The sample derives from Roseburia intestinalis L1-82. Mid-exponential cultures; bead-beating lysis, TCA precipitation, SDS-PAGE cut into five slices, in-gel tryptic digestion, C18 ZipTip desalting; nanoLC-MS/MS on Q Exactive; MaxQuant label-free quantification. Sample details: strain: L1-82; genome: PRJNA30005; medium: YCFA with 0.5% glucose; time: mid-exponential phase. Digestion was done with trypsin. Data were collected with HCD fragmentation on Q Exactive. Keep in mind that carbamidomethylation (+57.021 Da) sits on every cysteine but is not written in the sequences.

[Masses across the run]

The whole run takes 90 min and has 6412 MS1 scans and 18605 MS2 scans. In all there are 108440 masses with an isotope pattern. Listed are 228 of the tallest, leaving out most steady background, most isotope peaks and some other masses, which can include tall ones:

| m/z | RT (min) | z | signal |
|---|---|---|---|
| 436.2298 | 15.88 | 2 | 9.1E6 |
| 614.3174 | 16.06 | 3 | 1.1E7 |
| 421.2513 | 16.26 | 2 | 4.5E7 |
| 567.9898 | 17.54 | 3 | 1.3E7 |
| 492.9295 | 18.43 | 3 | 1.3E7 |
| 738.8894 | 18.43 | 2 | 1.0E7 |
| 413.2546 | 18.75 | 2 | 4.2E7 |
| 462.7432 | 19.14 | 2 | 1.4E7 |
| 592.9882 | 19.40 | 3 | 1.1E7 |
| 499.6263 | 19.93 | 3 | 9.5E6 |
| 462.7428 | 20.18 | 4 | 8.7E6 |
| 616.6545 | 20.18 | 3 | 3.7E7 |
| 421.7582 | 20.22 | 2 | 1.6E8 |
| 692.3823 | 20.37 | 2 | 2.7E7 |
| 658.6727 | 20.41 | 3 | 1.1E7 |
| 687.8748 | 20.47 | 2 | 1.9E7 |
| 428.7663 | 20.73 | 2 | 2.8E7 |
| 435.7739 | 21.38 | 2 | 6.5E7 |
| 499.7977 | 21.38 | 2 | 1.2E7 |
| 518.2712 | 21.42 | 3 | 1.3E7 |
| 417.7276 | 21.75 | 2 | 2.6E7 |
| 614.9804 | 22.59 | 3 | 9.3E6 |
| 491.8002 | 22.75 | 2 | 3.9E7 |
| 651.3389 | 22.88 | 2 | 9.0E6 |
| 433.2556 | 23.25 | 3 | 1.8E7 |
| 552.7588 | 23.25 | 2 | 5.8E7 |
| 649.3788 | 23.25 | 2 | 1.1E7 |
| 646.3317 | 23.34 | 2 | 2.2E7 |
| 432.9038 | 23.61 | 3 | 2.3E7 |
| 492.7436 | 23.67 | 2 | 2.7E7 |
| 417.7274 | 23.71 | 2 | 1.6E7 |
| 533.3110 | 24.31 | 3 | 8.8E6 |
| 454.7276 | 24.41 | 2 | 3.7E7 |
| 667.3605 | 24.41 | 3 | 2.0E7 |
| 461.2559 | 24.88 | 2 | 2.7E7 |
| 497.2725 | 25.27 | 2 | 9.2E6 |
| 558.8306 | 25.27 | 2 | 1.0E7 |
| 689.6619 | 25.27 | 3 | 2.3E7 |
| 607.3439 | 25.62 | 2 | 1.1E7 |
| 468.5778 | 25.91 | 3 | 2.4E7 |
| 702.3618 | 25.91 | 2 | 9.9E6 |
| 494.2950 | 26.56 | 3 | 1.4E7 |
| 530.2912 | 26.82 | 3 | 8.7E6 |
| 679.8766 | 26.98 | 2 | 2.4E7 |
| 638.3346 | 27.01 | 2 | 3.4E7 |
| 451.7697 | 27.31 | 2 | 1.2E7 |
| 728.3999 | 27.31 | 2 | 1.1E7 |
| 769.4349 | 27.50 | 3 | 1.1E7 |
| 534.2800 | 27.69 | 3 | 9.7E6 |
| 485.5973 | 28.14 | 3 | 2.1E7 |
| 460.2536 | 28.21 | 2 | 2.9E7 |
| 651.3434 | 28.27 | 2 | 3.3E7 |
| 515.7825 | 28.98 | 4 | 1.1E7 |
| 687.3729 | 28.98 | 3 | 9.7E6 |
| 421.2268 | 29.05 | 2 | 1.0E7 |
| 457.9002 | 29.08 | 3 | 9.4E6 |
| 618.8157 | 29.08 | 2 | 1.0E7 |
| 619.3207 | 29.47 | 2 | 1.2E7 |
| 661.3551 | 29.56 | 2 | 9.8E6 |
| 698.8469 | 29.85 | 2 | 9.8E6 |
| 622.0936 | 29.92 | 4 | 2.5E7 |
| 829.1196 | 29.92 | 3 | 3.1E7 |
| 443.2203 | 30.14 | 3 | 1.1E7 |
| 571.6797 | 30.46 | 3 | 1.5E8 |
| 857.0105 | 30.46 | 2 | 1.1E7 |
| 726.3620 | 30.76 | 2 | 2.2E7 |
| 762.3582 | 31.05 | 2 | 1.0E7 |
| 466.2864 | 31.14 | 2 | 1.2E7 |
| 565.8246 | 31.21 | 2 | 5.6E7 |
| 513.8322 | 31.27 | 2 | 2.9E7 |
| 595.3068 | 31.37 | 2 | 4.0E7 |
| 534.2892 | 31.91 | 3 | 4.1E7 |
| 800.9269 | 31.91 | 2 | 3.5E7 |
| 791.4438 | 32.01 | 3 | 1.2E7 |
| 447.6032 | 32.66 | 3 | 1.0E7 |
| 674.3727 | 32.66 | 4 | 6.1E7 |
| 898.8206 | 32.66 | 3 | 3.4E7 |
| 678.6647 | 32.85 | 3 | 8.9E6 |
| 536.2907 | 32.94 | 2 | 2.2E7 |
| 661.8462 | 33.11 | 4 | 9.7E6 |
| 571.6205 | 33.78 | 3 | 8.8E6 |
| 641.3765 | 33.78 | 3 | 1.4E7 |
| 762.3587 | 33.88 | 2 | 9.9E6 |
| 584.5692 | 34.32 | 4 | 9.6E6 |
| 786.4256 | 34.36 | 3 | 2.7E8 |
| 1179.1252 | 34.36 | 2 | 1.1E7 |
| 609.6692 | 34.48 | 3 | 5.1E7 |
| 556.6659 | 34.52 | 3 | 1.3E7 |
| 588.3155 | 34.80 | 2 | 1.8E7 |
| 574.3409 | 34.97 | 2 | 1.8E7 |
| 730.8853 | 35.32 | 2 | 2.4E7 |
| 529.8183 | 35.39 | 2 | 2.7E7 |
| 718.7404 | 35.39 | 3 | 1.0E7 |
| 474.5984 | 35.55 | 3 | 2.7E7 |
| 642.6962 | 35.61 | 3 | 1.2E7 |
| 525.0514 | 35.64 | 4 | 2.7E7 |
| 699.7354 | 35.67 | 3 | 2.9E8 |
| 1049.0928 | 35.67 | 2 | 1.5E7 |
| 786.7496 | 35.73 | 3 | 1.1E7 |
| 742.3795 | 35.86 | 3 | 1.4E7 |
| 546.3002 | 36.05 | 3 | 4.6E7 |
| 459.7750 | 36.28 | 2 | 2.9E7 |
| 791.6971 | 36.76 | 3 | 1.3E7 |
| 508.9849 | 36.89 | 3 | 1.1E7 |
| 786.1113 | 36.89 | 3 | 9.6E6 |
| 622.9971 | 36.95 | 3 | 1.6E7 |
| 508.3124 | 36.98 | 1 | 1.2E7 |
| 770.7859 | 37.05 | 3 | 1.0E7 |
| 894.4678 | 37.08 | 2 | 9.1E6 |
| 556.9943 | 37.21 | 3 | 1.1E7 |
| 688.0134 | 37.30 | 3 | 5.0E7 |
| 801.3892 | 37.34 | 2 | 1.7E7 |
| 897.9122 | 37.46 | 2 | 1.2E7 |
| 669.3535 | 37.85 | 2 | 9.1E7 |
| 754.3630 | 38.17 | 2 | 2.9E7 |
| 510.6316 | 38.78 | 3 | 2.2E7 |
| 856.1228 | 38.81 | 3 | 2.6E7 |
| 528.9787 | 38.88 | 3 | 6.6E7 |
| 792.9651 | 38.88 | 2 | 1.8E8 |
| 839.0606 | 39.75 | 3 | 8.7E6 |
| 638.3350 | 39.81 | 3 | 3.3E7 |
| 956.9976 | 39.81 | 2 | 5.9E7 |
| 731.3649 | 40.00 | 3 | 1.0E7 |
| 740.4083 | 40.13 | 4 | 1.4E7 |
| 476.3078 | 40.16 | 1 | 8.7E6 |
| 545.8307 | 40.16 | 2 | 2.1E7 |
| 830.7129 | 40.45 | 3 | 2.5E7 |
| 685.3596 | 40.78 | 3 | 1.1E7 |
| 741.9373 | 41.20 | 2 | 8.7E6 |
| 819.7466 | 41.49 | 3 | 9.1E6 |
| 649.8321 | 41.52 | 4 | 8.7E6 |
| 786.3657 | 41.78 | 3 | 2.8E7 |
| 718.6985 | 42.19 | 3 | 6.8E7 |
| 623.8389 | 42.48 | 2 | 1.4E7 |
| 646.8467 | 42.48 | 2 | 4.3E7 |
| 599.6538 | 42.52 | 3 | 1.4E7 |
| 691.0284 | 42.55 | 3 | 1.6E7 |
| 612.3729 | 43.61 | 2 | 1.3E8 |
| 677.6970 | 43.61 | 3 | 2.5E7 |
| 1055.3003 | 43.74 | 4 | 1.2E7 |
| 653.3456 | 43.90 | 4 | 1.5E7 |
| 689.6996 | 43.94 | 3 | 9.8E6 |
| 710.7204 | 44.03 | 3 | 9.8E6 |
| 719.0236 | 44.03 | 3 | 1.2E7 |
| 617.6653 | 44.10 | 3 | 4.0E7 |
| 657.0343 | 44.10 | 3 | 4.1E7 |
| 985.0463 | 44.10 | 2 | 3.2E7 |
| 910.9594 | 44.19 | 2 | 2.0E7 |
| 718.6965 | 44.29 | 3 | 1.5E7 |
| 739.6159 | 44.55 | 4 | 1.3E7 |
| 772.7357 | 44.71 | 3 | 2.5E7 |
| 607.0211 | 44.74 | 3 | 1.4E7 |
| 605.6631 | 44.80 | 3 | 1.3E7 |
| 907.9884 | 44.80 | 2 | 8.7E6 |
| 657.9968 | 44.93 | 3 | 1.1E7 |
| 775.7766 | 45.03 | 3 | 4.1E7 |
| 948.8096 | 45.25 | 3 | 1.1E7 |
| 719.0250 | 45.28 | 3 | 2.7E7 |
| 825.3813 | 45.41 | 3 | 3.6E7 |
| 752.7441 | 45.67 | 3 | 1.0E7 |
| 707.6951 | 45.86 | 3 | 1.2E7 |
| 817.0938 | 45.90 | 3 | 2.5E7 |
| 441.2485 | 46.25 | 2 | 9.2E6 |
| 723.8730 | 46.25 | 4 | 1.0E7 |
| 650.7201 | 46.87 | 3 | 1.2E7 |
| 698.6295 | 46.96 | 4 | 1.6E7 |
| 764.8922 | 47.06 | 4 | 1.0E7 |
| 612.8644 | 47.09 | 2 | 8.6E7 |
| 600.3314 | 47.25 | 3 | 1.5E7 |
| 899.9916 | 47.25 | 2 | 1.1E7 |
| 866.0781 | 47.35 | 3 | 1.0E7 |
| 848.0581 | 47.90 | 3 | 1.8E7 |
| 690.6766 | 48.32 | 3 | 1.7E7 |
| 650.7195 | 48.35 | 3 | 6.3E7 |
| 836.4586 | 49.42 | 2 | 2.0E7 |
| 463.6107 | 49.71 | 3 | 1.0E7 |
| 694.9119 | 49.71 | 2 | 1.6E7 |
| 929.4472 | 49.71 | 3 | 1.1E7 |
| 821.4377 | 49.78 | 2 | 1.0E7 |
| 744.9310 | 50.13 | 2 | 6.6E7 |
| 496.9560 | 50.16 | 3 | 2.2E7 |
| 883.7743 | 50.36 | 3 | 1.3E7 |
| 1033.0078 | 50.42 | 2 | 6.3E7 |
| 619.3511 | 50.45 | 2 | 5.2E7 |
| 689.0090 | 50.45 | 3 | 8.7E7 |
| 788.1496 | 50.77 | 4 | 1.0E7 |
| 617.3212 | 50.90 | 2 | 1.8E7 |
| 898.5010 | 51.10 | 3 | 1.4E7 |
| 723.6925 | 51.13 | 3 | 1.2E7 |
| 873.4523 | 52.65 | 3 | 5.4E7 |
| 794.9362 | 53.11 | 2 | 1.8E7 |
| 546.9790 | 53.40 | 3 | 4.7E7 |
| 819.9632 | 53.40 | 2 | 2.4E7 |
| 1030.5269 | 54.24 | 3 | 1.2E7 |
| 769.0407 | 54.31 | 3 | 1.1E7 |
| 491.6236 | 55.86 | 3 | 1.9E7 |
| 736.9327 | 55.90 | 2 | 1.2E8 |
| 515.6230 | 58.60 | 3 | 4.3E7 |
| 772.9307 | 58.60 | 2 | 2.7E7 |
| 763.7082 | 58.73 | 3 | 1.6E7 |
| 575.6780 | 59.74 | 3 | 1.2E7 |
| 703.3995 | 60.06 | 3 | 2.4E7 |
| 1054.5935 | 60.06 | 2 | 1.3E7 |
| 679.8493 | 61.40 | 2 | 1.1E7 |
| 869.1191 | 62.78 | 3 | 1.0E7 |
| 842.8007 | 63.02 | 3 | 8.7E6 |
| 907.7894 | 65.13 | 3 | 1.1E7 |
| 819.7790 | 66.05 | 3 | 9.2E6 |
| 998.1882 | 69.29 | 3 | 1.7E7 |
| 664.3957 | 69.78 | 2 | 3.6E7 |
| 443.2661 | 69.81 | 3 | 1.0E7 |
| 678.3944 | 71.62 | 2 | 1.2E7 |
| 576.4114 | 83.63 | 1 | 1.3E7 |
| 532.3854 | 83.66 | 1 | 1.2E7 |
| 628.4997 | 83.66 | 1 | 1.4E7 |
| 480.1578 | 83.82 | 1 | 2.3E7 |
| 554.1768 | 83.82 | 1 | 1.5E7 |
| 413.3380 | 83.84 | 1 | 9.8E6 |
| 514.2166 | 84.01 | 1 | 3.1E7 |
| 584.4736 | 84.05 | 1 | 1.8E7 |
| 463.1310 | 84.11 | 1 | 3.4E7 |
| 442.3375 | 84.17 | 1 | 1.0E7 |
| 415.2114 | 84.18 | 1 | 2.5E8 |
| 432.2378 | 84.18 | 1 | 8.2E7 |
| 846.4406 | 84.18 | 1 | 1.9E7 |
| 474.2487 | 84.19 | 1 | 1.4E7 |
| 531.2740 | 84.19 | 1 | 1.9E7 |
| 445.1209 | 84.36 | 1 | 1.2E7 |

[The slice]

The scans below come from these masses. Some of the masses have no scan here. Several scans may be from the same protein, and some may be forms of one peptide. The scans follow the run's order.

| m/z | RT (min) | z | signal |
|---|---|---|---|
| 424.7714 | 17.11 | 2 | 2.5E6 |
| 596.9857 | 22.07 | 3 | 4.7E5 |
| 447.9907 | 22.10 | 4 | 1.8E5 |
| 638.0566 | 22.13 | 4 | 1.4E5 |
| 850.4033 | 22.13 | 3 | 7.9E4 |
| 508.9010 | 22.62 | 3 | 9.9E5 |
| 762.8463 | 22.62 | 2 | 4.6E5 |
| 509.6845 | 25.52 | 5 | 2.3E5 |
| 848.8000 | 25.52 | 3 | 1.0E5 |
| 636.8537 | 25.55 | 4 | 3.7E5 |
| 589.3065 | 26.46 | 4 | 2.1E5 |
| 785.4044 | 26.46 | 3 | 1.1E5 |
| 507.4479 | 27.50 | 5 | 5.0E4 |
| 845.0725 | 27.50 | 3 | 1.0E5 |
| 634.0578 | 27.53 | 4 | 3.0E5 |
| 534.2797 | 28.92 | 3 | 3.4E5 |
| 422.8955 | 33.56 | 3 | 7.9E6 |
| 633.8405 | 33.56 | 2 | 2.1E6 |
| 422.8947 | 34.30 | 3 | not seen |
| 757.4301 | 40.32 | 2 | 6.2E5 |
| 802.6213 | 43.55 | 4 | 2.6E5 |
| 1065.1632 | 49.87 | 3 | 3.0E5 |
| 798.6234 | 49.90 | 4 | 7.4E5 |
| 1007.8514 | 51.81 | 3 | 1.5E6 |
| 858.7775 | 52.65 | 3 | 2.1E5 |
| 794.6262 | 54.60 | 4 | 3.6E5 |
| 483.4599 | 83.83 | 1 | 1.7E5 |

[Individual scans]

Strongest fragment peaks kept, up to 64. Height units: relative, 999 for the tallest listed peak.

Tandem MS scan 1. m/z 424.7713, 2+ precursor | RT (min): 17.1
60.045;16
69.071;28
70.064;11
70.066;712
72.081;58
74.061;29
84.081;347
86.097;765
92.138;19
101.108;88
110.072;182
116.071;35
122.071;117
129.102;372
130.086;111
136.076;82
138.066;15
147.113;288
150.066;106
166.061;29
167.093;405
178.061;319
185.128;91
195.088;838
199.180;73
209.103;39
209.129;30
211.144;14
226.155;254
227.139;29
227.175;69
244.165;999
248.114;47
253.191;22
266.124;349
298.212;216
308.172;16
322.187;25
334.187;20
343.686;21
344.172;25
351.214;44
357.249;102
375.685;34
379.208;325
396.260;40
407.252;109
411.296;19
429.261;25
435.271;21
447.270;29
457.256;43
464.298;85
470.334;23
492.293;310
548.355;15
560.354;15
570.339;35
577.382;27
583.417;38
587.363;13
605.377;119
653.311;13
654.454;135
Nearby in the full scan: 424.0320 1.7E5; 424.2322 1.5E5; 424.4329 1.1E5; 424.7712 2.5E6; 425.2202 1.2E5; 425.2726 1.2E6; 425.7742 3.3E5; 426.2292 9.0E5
Potential peptides:
1) GHALILPK 0.99
From: Histidine triad domain protein (ROSINTL182_05230, C7G5S1)
Labelled peaks: imm P = 70.066 | imm K-NH3 = 84.081 | imm L/I = 86.097 | imm K = 101.108 | imm H = 110.072 | y1-H2O = 129.102 | y1-NH3 = 130.086 | y1 = 147.113 | a2 = 167.093 | internal AL = 185.128 | b2 = 195.088 | internal LI-CO = 199.180 | internal HA = 209.103 | internal LP = 211.144 | y2-H2O = 226.155 | y2-NH3 = 227.139 | internal LI = 227.175 | y2 = 244.165 | b3-H2O = 248.114 | b3 = 266.124 | internal ALI = 298.212 | internal HAL = 322.187 | a4 = 351.214 | y3 = 357.249 | b4 = 379.208 | y7++ = 396.260 | internal ALIL = 411.296 | internal HALI = 435.271 | a5 = 464.298 | y4 = 470.334 | b5 = 492.293 | a6 = 577.382 | y5 = 583.417 | b6-H2O = 587.363 | b6 = 605.377 | y6 = 654.454

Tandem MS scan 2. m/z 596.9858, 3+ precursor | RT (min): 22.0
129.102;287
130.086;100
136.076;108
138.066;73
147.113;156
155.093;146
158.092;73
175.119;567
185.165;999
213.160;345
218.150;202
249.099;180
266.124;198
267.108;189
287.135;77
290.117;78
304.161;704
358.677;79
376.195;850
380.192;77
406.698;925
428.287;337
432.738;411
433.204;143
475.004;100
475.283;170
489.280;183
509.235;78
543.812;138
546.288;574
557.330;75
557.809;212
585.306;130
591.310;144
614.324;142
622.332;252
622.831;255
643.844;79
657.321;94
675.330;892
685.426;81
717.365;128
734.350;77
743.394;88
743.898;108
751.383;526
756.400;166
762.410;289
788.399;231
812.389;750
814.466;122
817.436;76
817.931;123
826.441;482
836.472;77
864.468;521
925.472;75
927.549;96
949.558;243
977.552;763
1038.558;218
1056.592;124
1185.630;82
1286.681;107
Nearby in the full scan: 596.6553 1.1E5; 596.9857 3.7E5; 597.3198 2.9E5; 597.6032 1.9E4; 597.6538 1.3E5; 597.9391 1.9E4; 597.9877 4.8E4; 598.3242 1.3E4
Potential peptides:
1) HQTRIDLIHEIEER 0.99
From: Ribose-5-phosphate isomerase B (rpiB, C7GF79)
Labelled peaks: y1-NH3 = 158.092 | y1 = 175.119 | b2-NH3 = 249.099 | b2 = 266.124 | internal HE = 267.108 | y2-NH3 = 287.135 | y2 = 304.161 | b6++ = 376.195 | internal IHE = 380.192 | y6++ = 406.698 | b7++ = 432.738 | y3 = 433.204 | b8++ = 489.280 | internal HEIE = 509.235 | y4 = 546.288 | b9++ = 557.809 | precursor-NH3+++ = 591.310 | b10++ = 622.332 | b10++ iso1 = 622.831 | y5-H2O = 657.321 | y5 = 675.330 | b6-NH3 = 734.350 | b12++ = 743.394 | b12++ iso1 = 743.898 | b6 = 751.383 | y12++ = 762.410 | y6 = 812.389 | y13-H2O++ = 817.436 | y13-NH3++ = 817.931 | y13++ = 826.441 | a7 = 836.472 | b7 = 864.468 | y7 = 925.472 | a8 = 949.558 | b8 = 977.552 | y8 = 1038.558
Apparently also in the isolation window: VIAAM[+15.9949]TEEIEKEPLAK/3 at m/z 596.66, with y1 = 147.113 | b2 = 213.160 | y2 = 218.150 | y4 = 428.287 | y5 = 557.330 | y6 = 685.426 | y7 = 814.466 | y8 = 927.549 | y9 = 1056.592 | y10 = 1185.630 | y11 = 1286.681

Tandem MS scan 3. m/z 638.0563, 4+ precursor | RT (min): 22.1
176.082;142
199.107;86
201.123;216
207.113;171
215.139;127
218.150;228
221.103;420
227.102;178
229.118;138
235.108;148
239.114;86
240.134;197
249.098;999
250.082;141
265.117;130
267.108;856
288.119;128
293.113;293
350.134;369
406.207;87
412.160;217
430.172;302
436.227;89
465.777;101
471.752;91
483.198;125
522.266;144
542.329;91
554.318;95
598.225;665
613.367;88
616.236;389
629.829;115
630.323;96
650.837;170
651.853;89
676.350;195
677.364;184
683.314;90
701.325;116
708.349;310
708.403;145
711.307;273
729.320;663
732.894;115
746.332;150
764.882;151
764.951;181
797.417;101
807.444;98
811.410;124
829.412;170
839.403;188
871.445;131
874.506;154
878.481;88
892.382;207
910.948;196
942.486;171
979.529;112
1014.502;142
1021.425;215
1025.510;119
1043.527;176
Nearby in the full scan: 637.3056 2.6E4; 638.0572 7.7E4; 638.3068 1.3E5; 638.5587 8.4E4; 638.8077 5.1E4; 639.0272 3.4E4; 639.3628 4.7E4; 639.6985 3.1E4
Potential peptides:
1) EHYADIYEIDEKTAGHAM[+15.9949]QLAK 0.99
From: Histidine triad domain protein (ROSINTL182_05230, C7G5S1)
Labelled peaks: y2-NH3 = 201.123 | internal YA-CO = 207.113 | y2 = 218.150 | internal DI = 229.118 | internal YA = 235.108 | a2 = 239.114 | b2-H2O = 249.098 | internal YE-CO = 265.117 | b2 = 267.108 | internal YE = 293.113 | internal YAD = 350.134 | b3-H2O = 412.160 | b3 = 430.172 | y8++ = 436.227 | b4-H2O = 483.198 | y10++ = 522.266 | y5-CH4SO = 542.329 | b5-H2O = 598.225 | y6-CH4SO = 613.367 | b5 = 616.236 | y12++ = 650.837 | y13-CH4SO++ = 676.350 | y6 = 677.364 | a6 = 701.325 | y13++ = 708.349 | b6-H2O = 711.307 | b6 = 729.320 | y15-CH4SO++ = 797.417 | y8-CH4SO = 807.444 | y15++ = 829.412 | y8 = 871.445 | y9-CH4SO = 878.481 | b7 = 892.382 | y16++ = 910.948 | y9 = 942.486 | y10-CH4SO = 979.529 | b8 = 1021.425 | y10-H2O = 1025.510 | y10 = 1043.527

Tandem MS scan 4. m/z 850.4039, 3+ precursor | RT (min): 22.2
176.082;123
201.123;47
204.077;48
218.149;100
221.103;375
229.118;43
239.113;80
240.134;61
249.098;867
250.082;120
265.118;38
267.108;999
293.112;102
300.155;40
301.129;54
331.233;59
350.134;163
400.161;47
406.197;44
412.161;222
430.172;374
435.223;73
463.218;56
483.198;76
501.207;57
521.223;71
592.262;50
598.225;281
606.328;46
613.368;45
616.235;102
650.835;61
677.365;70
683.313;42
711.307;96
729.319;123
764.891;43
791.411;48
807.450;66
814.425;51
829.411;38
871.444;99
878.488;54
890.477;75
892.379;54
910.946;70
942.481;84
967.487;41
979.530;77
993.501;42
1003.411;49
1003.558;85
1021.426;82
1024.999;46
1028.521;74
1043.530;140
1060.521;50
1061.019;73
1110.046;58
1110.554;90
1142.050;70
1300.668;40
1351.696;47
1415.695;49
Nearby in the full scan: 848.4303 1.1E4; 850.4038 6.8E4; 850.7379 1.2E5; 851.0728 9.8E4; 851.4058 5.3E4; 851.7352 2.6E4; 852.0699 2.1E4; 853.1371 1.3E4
Same neutral mass as scan 3, at another charge and at about the same time. Shared peaks include scan 3's y2, y6, y8, y9, y10, y12++, y15++ and y16++.
Potential peptides:
1) EHYADIYEIDEKTAGHAM[+15.9949]QLAK 0.99
From: Histidine triad domain protein (ROSINTL182_05230, C7G5S1)
Labelled peaks: y2-NH3 = 201.123 | y2 = 218.149 | internal DI = 229.118 | a2 = 239.113 | b2-H2O = 249.098 | internal YE-CO = 265.118 | b2 = 267.108 | internal YE = 293.112 | internal ADI = 300.155 | internal HY = 301.129 | y3 = 331.233 | internal YAD = 350.134 | internal IYE = 406.197 | b3-H2O = 412.161 | b3 = 430.172 | internal YADI = 463.218 | b4-H2O = 483.198 | b4 = 501.207 | internal DIYE = 521.223 | b5-H2O = 598.225 | y5 = 606.328 | y6-CH4SO = 613.368 | b5 = 616.235 | y12++ = 650.835 | y6 = 677.365 | b6-H2O = 711.307 | b6 = 729.319 | y14++ = 764.891 | y8-CH4SO = 807.450 | y7 = 814.425 | y15++ = 829.411 | y8 = 871.444 | y9-CH4SO = 878.488 | b7 = 892.379 | y16++ = 910.946 | y9 = 942.481 | y17++ = 967.487 | y10-CH4SO = 979.530 | b8-H2O = 1003.411 | b8 = 1021.426 | y18++ = 1024.999 | y19-CH4SO++ = 1028.521 | y10 = 1043.530 | y19++ = 1060.521 | y19++ iso1 = 1061.019 | y20-CH4SO++ = 1110.046 | y20-CH4SO++ iso1 = 1110.554 | y20++ = 1142.050 | y12 = 1300.668 | y13-CH4SO = 1351.696 | y13 = 1415.695

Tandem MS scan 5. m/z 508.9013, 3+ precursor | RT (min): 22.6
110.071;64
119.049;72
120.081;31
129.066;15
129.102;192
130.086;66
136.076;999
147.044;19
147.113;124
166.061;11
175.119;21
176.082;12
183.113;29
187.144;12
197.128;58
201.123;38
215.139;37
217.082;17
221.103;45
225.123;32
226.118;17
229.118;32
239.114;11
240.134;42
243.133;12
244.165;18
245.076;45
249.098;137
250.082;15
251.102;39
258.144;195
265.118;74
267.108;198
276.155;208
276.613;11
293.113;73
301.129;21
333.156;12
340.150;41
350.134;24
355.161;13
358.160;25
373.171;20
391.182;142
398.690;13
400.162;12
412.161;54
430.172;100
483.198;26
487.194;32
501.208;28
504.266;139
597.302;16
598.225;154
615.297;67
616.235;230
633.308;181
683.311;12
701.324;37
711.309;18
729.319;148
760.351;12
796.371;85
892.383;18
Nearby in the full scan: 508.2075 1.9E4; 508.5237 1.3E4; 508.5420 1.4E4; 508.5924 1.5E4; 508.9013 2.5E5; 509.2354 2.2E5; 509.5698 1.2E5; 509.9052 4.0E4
Relative to scan 4, the neutral mass is about 1024.51 Da lighter. The peaks in common include that scan's b2, b3, b4, b5, b6 and b7. Moved by the same mass, divided by the ion's charge: that scan's y12 to 276.155 (y2 here), y13 to 391.182 (y3 here), y16++ to 398.690 (y6++ here).
Potential peptides:
1) EHYADIYEIDEK 0.99
From: Histidine triad domain protein (ROSINTL182_05230, C7G5S1)
Labelled peaks: imm H = 110.071 | y1-H2O = 129.102 | y1-NH3 = 130.086 | imm Y = 136.076 | y1 = 147.113 | internal DI-CO = 201.123 | internal EI-CO = 215.139 | internal DE-CO = 217.082 | internal EI-H2O = 225.123 | internal DI = 229.118 | a2 = 239.114 | internal EI = 243.133 | internal DE = 245.076 | b2-H2O = 249.098 | y2-H2O = 258.144 | internal YE-CO = 265.118 | b2 = 267.108 | y2 = 276.155 | internal YE = 293.113 | internal HY = 301.129 | internal EID-H2O = 340.150 | internal YAD = 350.134 | internal EID = 358.160 | y3-H2O = 373.171 | y3 = 391.182 | y6++ = 398.690 | b3-H2O = 412.161 | b3 = 430.172 | b4-H2O = 483.198 | internal HYAD = 487.194 | b4 = 501.208 | y4 = 504.266 | b5-H2O = 598.225 | y5-H2O = 615.297 | b5 = 616.235 | y5 = 633.308 | a6 = 701.324 | b6-H2O = 711.309 | b6 = 729.319 | y6 = 796.371 | b7 = 892.383

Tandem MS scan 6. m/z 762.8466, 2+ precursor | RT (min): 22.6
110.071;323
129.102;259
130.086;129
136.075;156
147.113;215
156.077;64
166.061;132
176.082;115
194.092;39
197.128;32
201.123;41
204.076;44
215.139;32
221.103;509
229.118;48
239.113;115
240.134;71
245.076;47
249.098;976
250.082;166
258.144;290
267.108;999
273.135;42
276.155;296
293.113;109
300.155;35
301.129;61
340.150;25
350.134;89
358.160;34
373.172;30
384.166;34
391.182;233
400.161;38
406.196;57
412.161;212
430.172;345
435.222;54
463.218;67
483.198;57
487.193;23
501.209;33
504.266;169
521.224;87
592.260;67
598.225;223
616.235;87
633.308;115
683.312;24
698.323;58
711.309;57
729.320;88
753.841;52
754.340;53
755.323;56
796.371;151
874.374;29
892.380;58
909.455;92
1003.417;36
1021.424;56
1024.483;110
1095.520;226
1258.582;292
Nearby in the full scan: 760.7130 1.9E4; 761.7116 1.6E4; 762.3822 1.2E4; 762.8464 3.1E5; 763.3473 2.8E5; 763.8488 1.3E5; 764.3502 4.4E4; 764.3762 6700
Same neutral mass as scan 5, at another charge and at about the same time. The peaks in common include that scan's b6, b7, y1, y2, y3, y4, y5 and y6.
Potential peptides:
1) EHYADIYEIDEK 0.99
From: Histidine triad domain protein (ROSINTL182_05230, C7G5S1)
Labelled peaks: imm H = 110.071 | y1-H2O = 129.102 | y1-NH3 = 130.086 | imm Y = 136.075 | y1 = 147.113 | internal DI-CO = 201.123 | internal DI = 229.118 | a2 = 239.113 | internal DE = 245.076 | b2-H2O = 249.098 | y2-H2O = 258.144 | b2 = 267.108 | internal HY-CO = 273.135 | y2 = 276.155 | internal YE = 293.113 | internal ADI = 300.155 | internal HY = 301.129 | internal EID-H2O = 340.150 | internal YAD = 350.134 | internal EID = 358.160 | y3-H2O = 373.172 | y3 = 391.182 | internal IYE = 406.196 | b3-H2O = 412.161 | b3 = 430.172 | internal YADI = 463.218 | b4-H2O = 483.198 | internal HYAD = 487.193 | b4 = 501.209 | y4 = 504.266 | internal DIYE = 521.224 | b5-H2O = 598.225 | b5 = 616.235 | y5 = 633.308 | y11++ = 698.323 | b6-H2O = 711.309 | b6 = 729.320 | precursor-H2O++ = 753.841 | precursor-H2O++ iso1 = 754.340 | y6 = 796.371 | b7-H2O = 874.374 | b7 = 892.380 | y7 = 909.455 | b8-H2O = 1003.417 | b8 = 1021.424 | y8 = 1024.483 | y9 = 1095.520 | y10 = 1258.582

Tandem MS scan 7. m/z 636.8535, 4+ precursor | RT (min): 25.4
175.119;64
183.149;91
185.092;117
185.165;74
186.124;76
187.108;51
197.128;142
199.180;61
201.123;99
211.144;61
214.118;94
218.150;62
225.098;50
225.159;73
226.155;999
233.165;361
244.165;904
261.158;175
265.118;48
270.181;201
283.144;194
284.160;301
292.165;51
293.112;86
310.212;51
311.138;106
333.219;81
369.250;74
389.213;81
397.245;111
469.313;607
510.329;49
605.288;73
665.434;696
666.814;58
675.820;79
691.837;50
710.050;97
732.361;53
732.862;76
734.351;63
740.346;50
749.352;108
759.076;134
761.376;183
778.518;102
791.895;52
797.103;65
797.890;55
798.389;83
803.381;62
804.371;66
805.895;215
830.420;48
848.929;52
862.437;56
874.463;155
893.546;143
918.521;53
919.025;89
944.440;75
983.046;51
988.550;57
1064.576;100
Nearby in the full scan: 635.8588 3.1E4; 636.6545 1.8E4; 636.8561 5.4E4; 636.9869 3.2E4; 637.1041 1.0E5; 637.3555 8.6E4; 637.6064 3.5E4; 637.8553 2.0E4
Potential peptides:
1) GVIFYESHGKLEYKDIPVPKPK 0.90
From: Alcohol dehydrogenase 1 (ADH1, P00330, Saccharomyces cerevisiae), a common contaminant
Labelled peaks: y2-H2O = 226.155 | y2 = 244.165 | b3 = 270.181 | internal IPV = 310.212 | y6++ = 333.219 | y4 = 469.313 | y6 = 665.434 | y18+++ = 710.050 | y19+++ = 759.076 | y7 = 778.518 | y8 = 893.546 | y16++ = 918.521 | y16++ iso1 = 919.025 | y17++ = 983.046 | y18++ = 1064.576

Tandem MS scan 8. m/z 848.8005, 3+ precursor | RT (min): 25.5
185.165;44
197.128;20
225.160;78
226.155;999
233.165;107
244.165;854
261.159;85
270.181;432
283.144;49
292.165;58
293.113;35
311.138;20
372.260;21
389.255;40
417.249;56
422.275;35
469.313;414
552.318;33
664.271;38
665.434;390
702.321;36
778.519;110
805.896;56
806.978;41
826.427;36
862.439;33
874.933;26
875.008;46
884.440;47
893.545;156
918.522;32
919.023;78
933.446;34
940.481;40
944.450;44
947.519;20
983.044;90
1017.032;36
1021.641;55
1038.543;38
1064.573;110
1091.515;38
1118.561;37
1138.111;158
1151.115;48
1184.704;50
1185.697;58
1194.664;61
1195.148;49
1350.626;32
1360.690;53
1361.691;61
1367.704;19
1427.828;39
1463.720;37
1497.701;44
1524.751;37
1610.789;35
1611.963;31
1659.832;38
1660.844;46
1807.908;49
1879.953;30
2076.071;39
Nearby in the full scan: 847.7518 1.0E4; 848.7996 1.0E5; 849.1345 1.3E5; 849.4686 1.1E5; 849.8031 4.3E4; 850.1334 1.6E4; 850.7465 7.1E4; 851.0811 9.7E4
The same neutral mass as scan 7, at another charge and at about the same time. Recurring here: scan 7's y2, y4, y6, y7, y8, y16++, y17++ and y18++.
Potential peptides:
1) GVIFYESHGKLEYKDIPVPKPK 0.99
From: Alcohol dehydrogenase 1 (ADH1, P00330, Saccharomyces cerevisiae), a common contaminant
Labelled peaks: internal PV = 197.128 | y2-H2O = 226.155 | internal IF-CO = 233.165 | y2 = 244.165 | internal IF = 261.159 | b3 = 270.181 | internal FY-CO = 283.144 | internal YK = 292.165 | internal YE = 293.113 | internal FY = 311.138 | y3 = 372.260 | a4 = 389.255 | b4 = 417.249 | internal PVPK = 422.275 | y4 = 469.313 | y6 = 665.434 | y7 = 778.519 | b14++ = 826.427 | b15-H2O++ = 874.933 | y15++ = 875.008 | y8 = 893.545 | y16++ = 918.522 | b8 = 933.446 | b16++ = 940.481 | y17++ = 983.044 | y9 = 1021.641 | b18++ = 1038.543 | y18++ = 1064.573 | b10 = 1118.561 | y19++ = 1138.111 | b20++ = 1151.115 | y10 = 1184.704 | y10 iso1 = 1185.697 | b12 = 1360.690 | b12 iso1 = 1361.691 | b16 = 1879.953 | b18 = 2076.071

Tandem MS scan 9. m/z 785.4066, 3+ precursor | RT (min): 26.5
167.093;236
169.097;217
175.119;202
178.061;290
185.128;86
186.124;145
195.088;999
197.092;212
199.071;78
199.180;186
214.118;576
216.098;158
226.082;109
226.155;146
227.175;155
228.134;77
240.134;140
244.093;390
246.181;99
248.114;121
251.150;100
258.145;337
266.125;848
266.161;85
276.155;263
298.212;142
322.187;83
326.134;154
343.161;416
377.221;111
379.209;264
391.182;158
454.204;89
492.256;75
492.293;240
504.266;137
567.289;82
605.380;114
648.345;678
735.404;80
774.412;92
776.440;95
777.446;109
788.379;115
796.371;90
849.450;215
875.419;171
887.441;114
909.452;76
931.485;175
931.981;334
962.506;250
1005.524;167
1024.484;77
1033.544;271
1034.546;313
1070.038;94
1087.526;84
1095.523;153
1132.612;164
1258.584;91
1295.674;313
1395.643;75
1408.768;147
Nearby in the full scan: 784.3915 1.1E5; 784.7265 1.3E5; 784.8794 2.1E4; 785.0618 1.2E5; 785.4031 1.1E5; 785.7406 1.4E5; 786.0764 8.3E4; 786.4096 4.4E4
Against scan 5, the neutral mass is about 829.52 Da heavier. Recurring here: scan 5's y2, y3, y4 and y6.
Potential peptides:
1) GHALILPKEHYADIYEIDEK 0.99
From: Histidine triad domain protein (ROSINTL182_05230, C7G5S1)
Labelled peaks: a2 = 167.093 | b2 = 195.088 | b3-H2O = 248.114 | y2-H2O = 258.145 | b3 = 266.125 | y2 = 276.155 | internal ALI = 298.212 | internal HAL = 322.187 | b4 = 379.209 | y3 = 391.182 | internal PKEH = 492.256 | b5 = 492.293 | y4 = 504.266 | b6 = 605.380 | y6 = 796.371 | y14++ = 875.419 | y7 = 909.452 | y8 = 1024.484 | y9 = 1095.523 | y10 = 1258.584 | y11 = 1395.643
Apparently also in the isolation window: GGEDSTKIVAESDNVNSSAIMVK/3 at m/z 784.38, with b3 = 244.093 | y2 = 246.181 | y3 = 377.221 | y7 = 735.404 | b8 = 788.379 | y8 = 849.450 | b9 = 887.441 | b11 = 1087.526

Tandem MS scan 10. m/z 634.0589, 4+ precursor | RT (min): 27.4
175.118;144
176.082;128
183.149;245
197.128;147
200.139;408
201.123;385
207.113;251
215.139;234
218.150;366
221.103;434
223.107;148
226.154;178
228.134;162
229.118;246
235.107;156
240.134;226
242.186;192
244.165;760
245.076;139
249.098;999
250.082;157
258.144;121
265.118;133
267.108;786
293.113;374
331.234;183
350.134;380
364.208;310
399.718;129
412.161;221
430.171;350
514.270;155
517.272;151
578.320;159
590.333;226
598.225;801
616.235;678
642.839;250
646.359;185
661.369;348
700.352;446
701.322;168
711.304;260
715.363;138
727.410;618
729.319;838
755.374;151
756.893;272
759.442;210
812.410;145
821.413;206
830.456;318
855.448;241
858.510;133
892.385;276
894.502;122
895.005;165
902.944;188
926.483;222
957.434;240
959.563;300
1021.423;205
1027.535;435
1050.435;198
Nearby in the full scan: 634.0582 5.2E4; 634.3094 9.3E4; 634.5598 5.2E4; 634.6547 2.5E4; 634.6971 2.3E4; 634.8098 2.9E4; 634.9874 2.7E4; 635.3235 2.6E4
Compared with scan 4, the neutral mass is about 15.98 Da lighter. Recurring here: scan 4's b2, b3, b5, b6, b7, b8, y2 and y3. Shifted by that mass: scan 4's y5 to 590.333, y6 to 661.369, y8 to 855.448, y9 to 926.483, y10 to 1027.535.
Potential peptides:
1) EHYADIYEIDEKTAGHAMQLAK 0.99
From: Histidine triad domain protein (ROSINTL182_05230, C7G5S1)
Labelled peaks: y2-H2O = 200.139 | y2-NH3 = 201.123 | internal YA-CO = 207.113 | y2 = 218.150 | internal DI = 229.118 | internal YA = 235.107 | internal EK-H2O = 240.134 | internal DE = 245.076 | b2-H2O = 249.098 | internal EK = 258.144 | internal YE-CO = 265.118 | b2 = 267.108 | internal YE = 293.113 | y3 = 331.234 | internal YAD = 350.134 | y7++ = 399.718 | b3-H2O = 412.161 | b3 = 430.171 | y10++ = 514.270 | y11++ = 578.320 | y5 = 590.333 | b5-H2O = 598.225 | b5 = 616.235 | y12++ = 642.839 | y6 = 661.369 | y13++ = 700.352 | a6 = 701.322 | b6-H2O = 711.304 | b6 = 729.319 | y14++ = 756.893 | y15-H2O++ = 812.410 | y15++ = 821.413 | y8 = 855.448 | b7 = 892.385 | y16++ = 902.944 | y9 = 926.483 | b8 = 1021.423 | y10 = 1027.535

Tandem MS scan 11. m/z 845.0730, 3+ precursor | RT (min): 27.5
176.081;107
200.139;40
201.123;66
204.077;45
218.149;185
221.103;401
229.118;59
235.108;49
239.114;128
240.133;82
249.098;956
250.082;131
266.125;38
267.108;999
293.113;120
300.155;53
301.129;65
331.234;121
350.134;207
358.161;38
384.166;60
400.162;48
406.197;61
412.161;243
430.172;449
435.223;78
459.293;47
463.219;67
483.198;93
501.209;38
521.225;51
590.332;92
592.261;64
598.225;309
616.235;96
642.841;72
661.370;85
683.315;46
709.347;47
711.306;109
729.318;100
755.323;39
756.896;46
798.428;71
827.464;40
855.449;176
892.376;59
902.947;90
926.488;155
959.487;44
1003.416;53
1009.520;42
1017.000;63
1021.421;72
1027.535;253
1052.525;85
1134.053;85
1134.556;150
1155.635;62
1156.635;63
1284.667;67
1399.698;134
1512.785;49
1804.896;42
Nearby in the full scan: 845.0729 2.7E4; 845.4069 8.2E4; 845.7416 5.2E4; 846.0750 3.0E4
Same neutral mass as scan 10, in a different charge state and at about the same time. Recurring here: scan 10's y5, y6, y8, y9, y10, y12++, y14++ and y16++.
Potential peptides:
1) EHYADIYEIDEKTAGHAMQLAK 0.99
From: Histidine triad domain protein (ROSINTL182_05230, C7G5S1)
Labelled peaks: y2-H2O = 200.139 | y2-NH3 = 201.123 | y2 = 218.149 | internal DI = 229.118 | internal YA = 235.108 | a2 = 239.114 | b2-H2O = 249.098 | internal AGH = 266.125 | b2 = 267.108 | internal YE = 293.113 | internal ADI = 300.155 | internal HY = 301.129 | y3 = 331.234 | internal YAD = 350.134 | internal EID = 358.161 | internal IYE = 406.197 | b3-H2O = 412.161 | b3 = 430.172 | y4 = 459.293 | internal YADI = 463.219 | b4-H2O = 483.198 | b4 = 501.209 | internal DIYE = 521.225 | y5 = 590.332 | b5-H2O = 598.225 | b5 = 616.235 | y12++ = 642.841 | y6 = 661.370 | b6-H2O = 711.306 | b6 = 729.318 | y14++ = 756.896 | y7 = 798.428 | y8 = 855.449 | b7 = 892.376 | y16++ = 902.947 | y9 = 926.488 | y17++ = 959.487 | b8-H2O = 1003.416 | y10-H2O = 1009.520 | y18++ = 1017.000 | b8 = 1021.421 | y10 = 1027.535 | y19++ = 1052.525 | y20++ = 1134.053 | y20++ iso1 = 1134.556 | y11 = 1155.635 | y11 iso1 = 1156.635 | y12 = 1284.667 | y13 = 1399.698 | y14 = 1512.785 | y16 = 1804.896

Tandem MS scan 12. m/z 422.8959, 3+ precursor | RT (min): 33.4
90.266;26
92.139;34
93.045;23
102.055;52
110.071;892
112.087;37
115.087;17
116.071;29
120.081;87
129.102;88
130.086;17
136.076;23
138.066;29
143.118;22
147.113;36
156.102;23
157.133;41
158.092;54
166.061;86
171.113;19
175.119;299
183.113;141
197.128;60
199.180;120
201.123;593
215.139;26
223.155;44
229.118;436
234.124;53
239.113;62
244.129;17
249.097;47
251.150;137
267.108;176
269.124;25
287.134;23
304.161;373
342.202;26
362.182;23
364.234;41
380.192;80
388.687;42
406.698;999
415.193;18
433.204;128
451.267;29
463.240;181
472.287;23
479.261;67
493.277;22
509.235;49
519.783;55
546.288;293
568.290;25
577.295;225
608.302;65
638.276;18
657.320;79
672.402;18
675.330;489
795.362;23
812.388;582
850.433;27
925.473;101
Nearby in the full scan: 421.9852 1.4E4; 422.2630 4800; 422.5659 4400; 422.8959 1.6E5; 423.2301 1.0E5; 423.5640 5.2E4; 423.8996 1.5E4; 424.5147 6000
Compared with scan 2, the neutral mass is about 522.27 Da lighter. The peaks in common include scan 2's y1, y2, y3, y4, y5, y6, y6++ and y7. Shifted by that mass: scan 2's b6 to 229.118 (b2 here), b7 to 342.202 (b3 here).
Potential peptides:
1) IDLIHEIEER 0.99
From: Ribose-5-phosphate isomerase B (rpiB, C7GF79)
Labelled peaks: imm E = 102.055 | imm H = 110.071 | imm R-NH3 = 112.087 | y1-NH3 = 158.092 | y1 = 175.119 | a2 = 201.123 | internal IH-CO = 223.155 | b2 = 229.118 | internal HE-CO = 239.113 | internal HE-H2O = 249.097 | internal IH = 251.150 | internal HE = 267.108 | y2-NH3 = 287.134 | y2 = 304.161 | b3 = 342.202 | internal IHE-H2O = 362.182 | internal LIH = 364.234 | internal IHE = 380.192 | y6++ = 406.698 | y3-H2O = 415.193 | y3 = 433.204 | y7++ = 463.240 | internal DLIH = 479.261 | internal LIHE = 493.277 | internal HEIE = 509.235 | y8++ = 519.783 | y4 = 546.288 | y9-H2O++ = 568.290 | y9++ = 577.295 | y5-H2O = 657.320 | y5 = 675.330 | y6-NH3 = 795.362 | y6 = 812.388 | y7 = 925.473

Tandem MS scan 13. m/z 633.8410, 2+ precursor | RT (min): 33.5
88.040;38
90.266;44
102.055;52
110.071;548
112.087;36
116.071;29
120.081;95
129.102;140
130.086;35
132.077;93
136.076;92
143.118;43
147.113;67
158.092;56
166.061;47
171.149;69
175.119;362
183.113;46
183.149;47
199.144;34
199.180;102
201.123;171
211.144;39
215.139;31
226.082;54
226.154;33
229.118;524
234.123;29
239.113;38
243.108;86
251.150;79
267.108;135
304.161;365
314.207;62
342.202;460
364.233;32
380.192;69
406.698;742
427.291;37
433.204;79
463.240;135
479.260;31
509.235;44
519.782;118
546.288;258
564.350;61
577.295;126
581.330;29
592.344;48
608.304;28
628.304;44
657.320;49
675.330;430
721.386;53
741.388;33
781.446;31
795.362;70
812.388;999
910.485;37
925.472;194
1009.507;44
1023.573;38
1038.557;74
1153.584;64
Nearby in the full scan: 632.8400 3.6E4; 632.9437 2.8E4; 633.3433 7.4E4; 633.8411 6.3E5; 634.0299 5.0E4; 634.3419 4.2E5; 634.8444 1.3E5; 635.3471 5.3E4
Same neutral mass as scan 12, at another charge and at about the same time. The peaks in common include that scan's y4, y5, y6, y6++, y7, y7++, y8++ and y9++.
Potential peptides:
1) IDLIHEIEER 0.99
From: Ribose-5-phosphate isomerase B (rpiB, C7GF79)
Labelled peaks: imm D = 88.040 | imm E = 102.055 | imm H = 110.071 | imm R-NH3 = 112.087 | y1-NH3 = 158.092 | y1 = 175.119 | a2 = 201.123 | b2 = 229.118 | internal HE-CO = 239.113 | internal IH = 251.150 | internal HE = 267.108 | y2 = 304.161 | a3 = 314.207 | b3 = 342.202 | internal LIH = 364.233 | internal IHE = 380.192 | y6++ = 406.698 | y3 = 433.204 | y7++ = 463.240 | internal DLIH = 479.260 | internal HEIE = 509.235 | y8++ = 519.782 | y4 = 546.288 | a5 = 564.350 | y9++ = 577.295 | b5 = 592.344 | y5-H2O = 657.320 | y5 = 675.330 | b6 = 721.386 | y6-NH3 = 795.362 | y6 = 812.388 | y7 = 925.472 | y8 = 1038.557 | y9 = 1153.584

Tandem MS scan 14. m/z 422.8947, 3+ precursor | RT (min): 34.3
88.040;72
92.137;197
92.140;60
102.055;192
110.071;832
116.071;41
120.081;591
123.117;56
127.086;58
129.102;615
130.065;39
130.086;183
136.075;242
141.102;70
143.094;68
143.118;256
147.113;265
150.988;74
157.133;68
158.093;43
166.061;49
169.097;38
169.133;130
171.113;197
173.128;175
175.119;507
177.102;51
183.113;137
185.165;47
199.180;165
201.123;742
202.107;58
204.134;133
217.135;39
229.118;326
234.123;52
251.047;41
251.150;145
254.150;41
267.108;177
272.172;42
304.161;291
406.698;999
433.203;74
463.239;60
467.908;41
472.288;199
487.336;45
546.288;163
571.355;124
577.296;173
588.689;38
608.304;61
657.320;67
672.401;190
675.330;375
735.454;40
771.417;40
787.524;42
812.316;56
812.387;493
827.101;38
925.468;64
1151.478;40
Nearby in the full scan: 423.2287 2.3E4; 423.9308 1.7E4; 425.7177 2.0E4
The same precursor as scan 12. Recurring here: that scan's y3, y4, y5, y6, y6++, y7, y7++ and y9++.
Potential peptides:
1) IDLIHEIEER 0.99
From: Ribose-5-phosphate isomerase B (rpiB, C7GF79)
Labelled peaks: imm D = 88.040 | imm E = 102.055 | imm H = 110.071 | y1-NH3 = 158.093 | y1 = 175.119 | a2 = 201.123 | b2 = 229.118 | internal IH = 251.150 | internal HE = 267.108 | y2 = 304.161 | y6++ = 406.698 | y3 = 433.203 | y7++ = 463.239 | y4 = 546.288 | y9++ = 577.296 | y5-H2O = 657.320 | y5 = 675.330 | y6 = 812.387 | y7 = 925.468

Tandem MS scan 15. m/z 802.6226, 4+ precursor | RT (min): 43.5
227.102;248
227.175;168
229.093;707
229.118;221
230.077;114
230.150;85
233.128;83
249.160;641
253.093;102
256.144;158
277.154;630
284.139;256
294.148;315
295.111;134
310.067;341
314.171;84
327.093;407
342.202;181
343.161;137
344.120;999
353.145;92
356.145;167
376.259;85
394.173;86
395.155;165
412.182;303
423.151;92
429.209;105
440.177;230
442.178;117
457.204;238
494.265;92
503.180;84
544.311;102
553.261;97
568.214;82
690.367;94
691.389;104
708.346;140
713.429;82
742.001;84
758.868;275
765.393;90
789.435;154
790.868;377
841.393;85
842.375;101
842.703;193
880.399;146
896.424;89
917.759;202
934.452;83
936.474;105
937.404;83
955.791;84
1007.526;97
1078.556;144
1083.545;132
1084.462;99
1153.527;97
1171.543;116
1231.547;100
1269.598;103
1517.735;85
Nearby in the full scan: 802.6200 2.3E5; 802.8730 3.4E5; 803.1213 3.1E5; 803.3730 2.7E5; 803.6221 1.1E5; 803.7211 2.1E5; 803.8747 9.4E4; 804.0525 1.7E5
Potential peptides:
1) NNDILIWDHEEFTPEEM[+15.9949]AEIRDSLKM[+15.9949] 0.90
From: Histidine triad domain protein (ROSINTL182_05230, C7G5S1)
Labelled peaks: b2 = 229.093 | y2-CH4SO = 230.150 | y2 = 294.148 | internal AEI = 314.171 | b3-NH3 = 327.093 | internal DIL = 342.202 | internal NDI = 343.161 | b3 = 344.120 | internal PEE = 356.145 | a4 = 429.209 | b4-NH3 = 440.177 | b4 = 457.204 | y4 = 494.265 | internal PEEM[+15.9949] = 503.180 | b5-NH3 = 553.261 | internal WDHE = 568.214 | y18+++ = 742.001 | y13-CH4SO++ = 758.868 | y6 = 765.393 | y13++ = 790.868 | y14++ = 841.393 | y20+++ = 842.375 | y20+++ iso1 = 842.703 | y22+++ = 917.759 | y8 = 1007.526 | y9 = 1078.556

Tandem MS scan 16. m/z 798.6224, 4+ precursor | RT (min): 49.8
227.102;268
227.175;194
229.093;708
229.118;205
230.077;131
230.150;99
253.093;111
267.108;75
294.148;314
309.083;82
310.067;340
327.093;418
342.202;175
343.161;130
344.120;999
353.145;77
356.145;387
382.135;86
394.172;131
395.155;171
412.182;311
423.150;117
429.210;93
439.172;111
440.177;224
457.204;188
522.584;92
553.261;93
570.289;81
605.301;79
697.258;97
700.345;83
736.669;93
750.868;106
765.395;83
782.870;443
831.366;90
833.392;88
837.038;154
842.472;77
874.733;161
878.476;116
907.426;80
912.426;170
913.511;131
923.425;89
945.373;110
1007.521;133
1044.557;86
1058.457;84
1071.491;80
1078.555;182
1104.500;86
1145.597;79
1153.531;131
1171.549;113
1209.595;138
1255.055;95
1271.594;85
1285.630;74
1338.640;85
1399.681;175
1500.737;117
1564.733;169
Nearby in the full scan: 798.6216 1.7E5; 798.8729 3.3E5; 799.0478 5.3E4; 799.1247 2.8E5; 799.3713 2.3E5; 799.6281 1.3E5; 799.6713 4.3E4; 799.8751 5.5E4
Against scan 15, this peptide measures about 16.00 Da lighter. Shared peaks include that scan's b2, b3, b4, y2, y6, y8 and y9. Moved by the same mass, divided by the ion's charge: scan 15's y13++ to 782.870, y14++ to 833.392, y18+++ to 736.669, y20+++ to 837.038, y22+++ to 912.426.
Potential peptides:
1) NNDILIWDHEEFTPEEMAEIRDSLKM[+15.9949] 0.99
From: Histidine triad domain protein (ROSINTL182_05230, C7G5S1)
Labelled peaks: internal PE = 227.102 | internal IL = 227.175 | b2 = 229.093 | internal DI = 229.118 | internal ND = 230.077 | y2-CH4SO = 230.150 | internal DH = 253.093 | internal HE = 267.108 | y2 = 294.148 | b3-NH3 = 327.093 | internal DIL = 342.202 | internal NDI = 343.161 | b3 = 344.120 | internal PEE = 356.145 | internal DHE = 382.135 | a4 = 429.210 | internal WDH = 439.172 | b4-NH3 = 440.177 | b4 = 457.204 | b5-NH3 = 553.261 | b5 = 570.289 | y10++ = 605.301 | y18+++ = 736.669 | y13-CH4SO++ = 750.868 | y6 = 765.395 | y13++ = 782.870 | y14++ = 833.392 | y20+++ = 837.038 | y21+++ = 874.733 | y7 = 878.476 | y22+++ = 912.426 | y8 = 1007.521 | y9 = 1078.555 | y18++ = 1104.500 | y10-CH4SO = 1145.597 | y10 = 1209.595 | y20++ = 1255.055 | y11 = 1338.640 | y13-CH4SO = 1500.737 | y13 = 1564.733

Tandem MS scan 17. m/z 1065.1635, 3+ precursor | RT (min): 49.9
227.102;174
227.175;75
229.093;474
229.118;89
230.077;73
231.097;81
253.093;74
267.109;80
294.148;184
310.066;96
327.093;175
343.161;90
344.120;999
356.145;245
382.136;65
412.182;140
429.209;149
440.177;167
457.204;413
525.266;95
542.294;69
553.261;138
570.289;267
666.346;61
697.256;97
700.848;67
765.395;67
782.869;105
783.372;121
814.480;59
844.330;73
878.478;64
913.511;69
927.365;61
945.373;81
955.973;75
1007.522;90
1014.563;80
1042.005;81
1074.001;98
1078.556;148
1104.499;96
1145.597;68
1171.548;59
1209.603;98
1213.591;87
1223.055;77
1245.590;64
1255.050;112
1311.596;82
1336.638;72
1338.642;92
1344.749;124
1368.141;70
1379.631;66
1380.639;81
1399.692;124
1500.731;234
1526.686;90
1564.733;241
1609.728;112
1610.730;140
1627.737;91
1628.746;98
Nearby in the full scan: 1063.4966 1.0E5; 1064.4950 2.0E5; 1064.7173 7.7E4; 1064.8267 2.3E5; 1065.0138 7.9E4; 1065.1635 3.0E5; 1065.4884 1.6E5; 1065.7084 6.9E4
Potential peptides:
1) NNDILIWDHEEFTPEEMAEIRDSLKM[+15.9949] picked at isotope +2 0.99
From: Histidine triad domain protein (ROSINTL182_05230, C7G5S1)
Labelled peaks: internal PE = 227.102 | internal IL = 227.175 | b2 = 229.093 | internal DI = 229.118 | internal ND = 230.077 | internal DH = 253.093 | internal HE = 267.109 | y2 = 294.148 | b3-NH3 = 327.093 | internal NDI = 343.161 | b3 = 344.120 | internal PEE = 356.145 | internal DHE = 382.136 | a4 = 429.209 | b4-NH3 = 440.177 | b4 = 457.204 | a5 = 542.294 | b5-NH3 = 553.261 | b5 = 570.289 | b6-NH3 = 666.346 | y6 = 765.395 | y13++ = 782.869 | y13++ iso1 = 783.372 | y7-CH4SO = 814.480 | y7 = 878.478 | y8 = 1007.522 | y9-CH4SO = 1014.563 | y9 = 1078.556 | y18++ = 1104.499 | y10-CH4SO = 1145.597 | y10 = 1209.603 | y20-CH4SO++ = 1223.055 | y20++ = 1255.050 | y21++ = 1311.596 | y11 = 1338.642 | y22++ = 1368.141 | b11 = 1379.631 | b11 iso1 = 1380.639 | y13-CH4SO = 1500.731 | b12 = 1526.686 | y13 = 1564.733 | b13-H2O = 1609.728 | b13-NH3 = 1610.730 | b13 = 1627.737 | b13 iso1 = 1628.746

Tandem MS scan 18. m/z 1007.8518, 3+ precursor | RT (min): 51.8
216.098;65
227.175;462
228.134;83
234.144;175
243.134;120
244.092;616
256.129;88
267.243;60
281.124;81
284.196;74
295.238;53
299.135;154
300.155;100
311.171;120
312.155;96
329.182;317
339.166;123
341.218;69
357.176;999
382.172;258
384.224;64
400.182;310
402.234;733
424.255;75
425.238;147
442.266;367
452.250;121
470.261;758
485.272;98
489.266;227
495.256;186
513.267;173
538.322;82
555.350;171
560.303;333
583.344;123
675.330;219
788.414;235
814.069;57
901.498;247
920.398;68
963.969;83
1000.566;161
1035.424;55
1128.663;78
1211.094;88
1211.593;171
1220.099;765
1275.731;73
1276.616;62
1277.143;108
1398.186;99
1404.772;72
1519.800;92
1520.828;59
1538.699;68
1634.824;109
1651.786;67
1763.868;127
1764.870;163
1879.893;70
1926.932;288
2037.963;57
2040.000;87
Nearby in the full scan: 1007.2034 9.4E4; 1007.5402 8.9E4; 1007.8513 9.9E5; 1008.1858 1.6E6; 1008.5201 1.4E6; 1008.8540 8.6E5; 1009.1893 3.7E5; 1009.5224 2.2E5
Potential peptides:
1) IIGGEIPSNTIYEDDEFKVILDASPASK 0.99
From: Histidine triad domain protein (ROSINTL182_05230, C7G5S1)
Labelled peaks: internal NT = 216.098 | b2 = 227.175 | internal IGG = 228.134 | y2 = 234.144 | internal EI = 243.134 | internal GGE = 244.092 | internal ASP = 256.129 | internal PSN-H2O = 281.124 | b3 = 284.196 | internal PSN = 299.135 | internal GEI = 300.155 | internal NTI-H2O = 311.171 | internal NTI = 329.182 | b4 = 341.218 | internal IGGE = 357.176 | y4-H2O = 384.224 | internal PSNT = 400.182 | y4 = 402.234 | a5 = 442.266 | b5-H2O = 452.250 | b5 = 470.261 | y5 = 489.266 | internal PSNTI = 513.267 | a6 = 555.350 | y6 = 560.303 | b6 = 583.344 | y7 = 675.330 | y8 = 788.414 | y9 = 901.498 | y17++ = 963.969 | y10 = 1000.566 | y11 = 1128.663 | y22-H2O++ = 1211.094 | y22-NH3++ = 1211.593 | y22++ = 1220.099 | y12 = 1275.731 | y26++ = 1398.186 | y13 = 1404.772 | y14 = 1519.800 | y15 = 1634.824 | y16 = 1763.868 | y16 iso1 = 1764.870 | y17 = 1926.932 | y18 = 2040.000

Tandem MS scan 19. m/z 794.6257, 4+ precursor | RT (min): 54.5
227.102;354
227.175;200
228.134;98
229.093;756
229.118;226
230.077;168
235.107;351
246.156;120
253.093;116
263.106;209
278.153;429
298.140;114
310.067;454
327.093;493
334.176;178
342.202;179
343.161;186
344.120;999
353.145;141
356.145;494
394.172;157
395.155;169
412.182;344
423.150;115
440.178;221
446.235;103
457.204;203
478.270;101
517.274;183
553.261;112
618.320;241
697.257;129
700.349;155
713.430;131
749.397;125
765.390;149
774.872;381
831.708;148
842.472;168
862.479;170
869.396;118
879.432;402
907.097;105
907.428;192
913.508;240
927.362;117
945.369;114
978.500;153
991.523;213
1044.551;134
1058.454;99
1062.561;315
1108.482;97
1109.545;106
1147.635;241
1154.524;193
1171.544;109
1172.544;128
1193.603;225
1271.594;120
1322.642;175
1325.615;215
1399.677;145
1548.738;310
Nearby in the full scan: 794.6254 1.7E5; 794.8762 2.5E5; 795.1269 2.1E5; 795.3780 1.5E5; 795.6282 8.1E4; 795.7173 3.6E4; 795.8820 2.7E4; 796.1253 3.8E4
Against scan 16, this peptide measures about 15.99 Da lighter. The peaks in common include scan 16's b2, b3 and b4. Shifted by that mass: that scan's y2 to 278.153, y6 to 749.397, y7 to 862.479, y8 to 991.523, y9 to 1062.561.
Potential peptides:
1) NNDILIWDHEEFTPEEMAEIRDSLKM 0.99
From: Histidine triad domain protein (ROSINTL182_05230, C7G5S1)
Labelled peaks: internal PE = 227.102 | internal IL = 227.175 | b2 = 229.093 | internal DI = 229.118 | internal ND = 230.077 | internal DH = 253.093 | y2 = 278.153 | b3-NH3 = 327.093 | internal DIL = 342.202 | internal NDI = 343.161 | b3 = 344.120 | internal PEE = 356.145 | b4-NH3 = 440.178 | b4 = 457.204 | y4 = 478.270 | b5-NH3 = 553.261 | y6 = 749.397 | y13++ = 774.872 | y20+++ = 831.708 | y7 = 862.479 | y21+++ = 869.396 | y22+++ = 907.097 | y22+++ iso1 = 907.428 | y8 = 991.523 | y9-H2O = 1044.551 | y9 = 1062.561 | y10 = 1193.603 | y11 = 1322.642 | y13 = 1548.738

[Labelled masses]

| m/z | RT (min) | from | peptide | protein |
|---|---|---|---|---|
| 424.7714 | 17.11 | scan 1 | GHALILPK | Histidine triad domain protein (C7G5S1) |
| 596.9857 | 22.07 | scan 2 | HQTRIDLIHEIEER | rpiB |
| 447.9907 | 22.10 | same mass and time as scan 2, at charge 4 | HQTRIDLIHEIEER | rpiB |
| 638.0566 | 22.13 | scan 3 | EHYADIYEIDEKTAGHAM[+15.9949]QLAK | Histidine triad domain protein (C7G5S1) |
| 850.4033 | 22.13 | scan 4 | EHYADIYEIDEKTAGHAM[+15.9949]QLAK | Histidine triad domain protein (C7G5S1) |
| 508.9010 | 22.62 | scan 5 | EHYADIYEIDEK | Histidine triad domain protein (C7G5S1) |
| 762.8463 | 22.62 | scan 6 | EHYADIYEIDEK | Histidine triad domain protein (C7G5S1) |
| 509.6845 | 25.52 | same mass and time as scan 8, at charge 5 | GVIFYESHGKLEYKDIPVPKPK | ADH1 of Saccharomyces cerevisiae, a contaminant |
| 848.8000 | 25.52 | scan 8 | GVIFYESHGKLEYKDIPVPKPK | ADH1 of Saccharomyces cerevisiae, a contaminant |
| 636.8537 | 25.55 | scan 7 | GVIFYESHGKLEYKDIPVPKPK | ADH1 of Saccharomyces cerevisiae, a contaminant |
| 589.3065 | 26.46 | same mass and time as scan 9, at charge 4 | GHALILPKEHYADIYEIDEK | Histidine triad domain protein (C7G5S1) |
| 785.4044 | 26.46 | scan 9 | GHALILPKEHYADIYEIDEK | Histidine triad domain protein (C7G5S1) |
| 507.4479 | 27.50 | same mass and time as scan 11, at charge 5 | EHYADIYEIDEKTAGHAMQLAK | Histidine triad domain protein (C7G5S1) |
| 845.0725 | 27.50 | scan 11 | EHYADIYEIDEKTAGHAMQLAK | Histidine triad domain protein (C7G5S1) |
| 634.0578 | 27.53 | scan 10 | EHYADIYEIDEKTAGHAMQLAK | Histidine triad domain protein (C7G5S1) |
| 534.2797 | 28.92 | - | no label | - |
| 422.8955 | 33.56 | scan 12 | IDLIHEIEER | rpiB |
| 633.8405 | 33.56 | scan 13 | IDLIHEIEER | rpiB |
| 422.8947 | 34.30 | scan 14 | IDLIHEIEER | rpiB |
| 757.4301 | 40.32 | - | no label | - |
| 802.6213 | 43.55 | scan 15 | NNDILIWDHEEFTPEEM[+15.9949]AEIRDSLKM[+15.9949] | Histidine triad domain protein (C7G5S1) |
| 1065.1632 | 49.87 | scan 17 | NNDILIWDHEEFTPEEMAEIRDSLKM[+15.9949] picked at isotope +2 | Histidine triad domain protein (C7G5S1) |
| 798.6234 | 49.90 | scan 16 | NNDILIWDHEEFTPEEMAEIRDSLKM[+15.9949] | Histidine triad domain protein (C7G5S1) |
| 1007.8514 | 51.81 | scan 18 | IIGGEIPSNTIYEDDEFKVILDASPASK | Histidine triad domain protein (C7G5S1) |
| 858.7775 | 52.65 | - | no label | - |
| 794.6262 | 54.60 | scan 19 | NNDILIWDHEEFTPEEMAEIRDSLKM | Histidine triad domain protein (C7G5S1) |
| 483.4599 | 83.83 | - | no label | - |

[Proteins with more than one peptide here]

- Scans 1, 3, 4, 5, 6, 9, 10, 11, 15, 16, 17, 18 and 19: 6 peptides of Histidine triad domain protein (ROSINTL182_05230, C7G5S1). These scans cover residues 30-87 and 132-157 of its 157 residues.
- Scans 2, 12, 13 and 14: 2 peptides of Ribose-5-phosphate isomerase B (rpiB, C7GF79). These scans cover residues 137-150 of its 152 residues.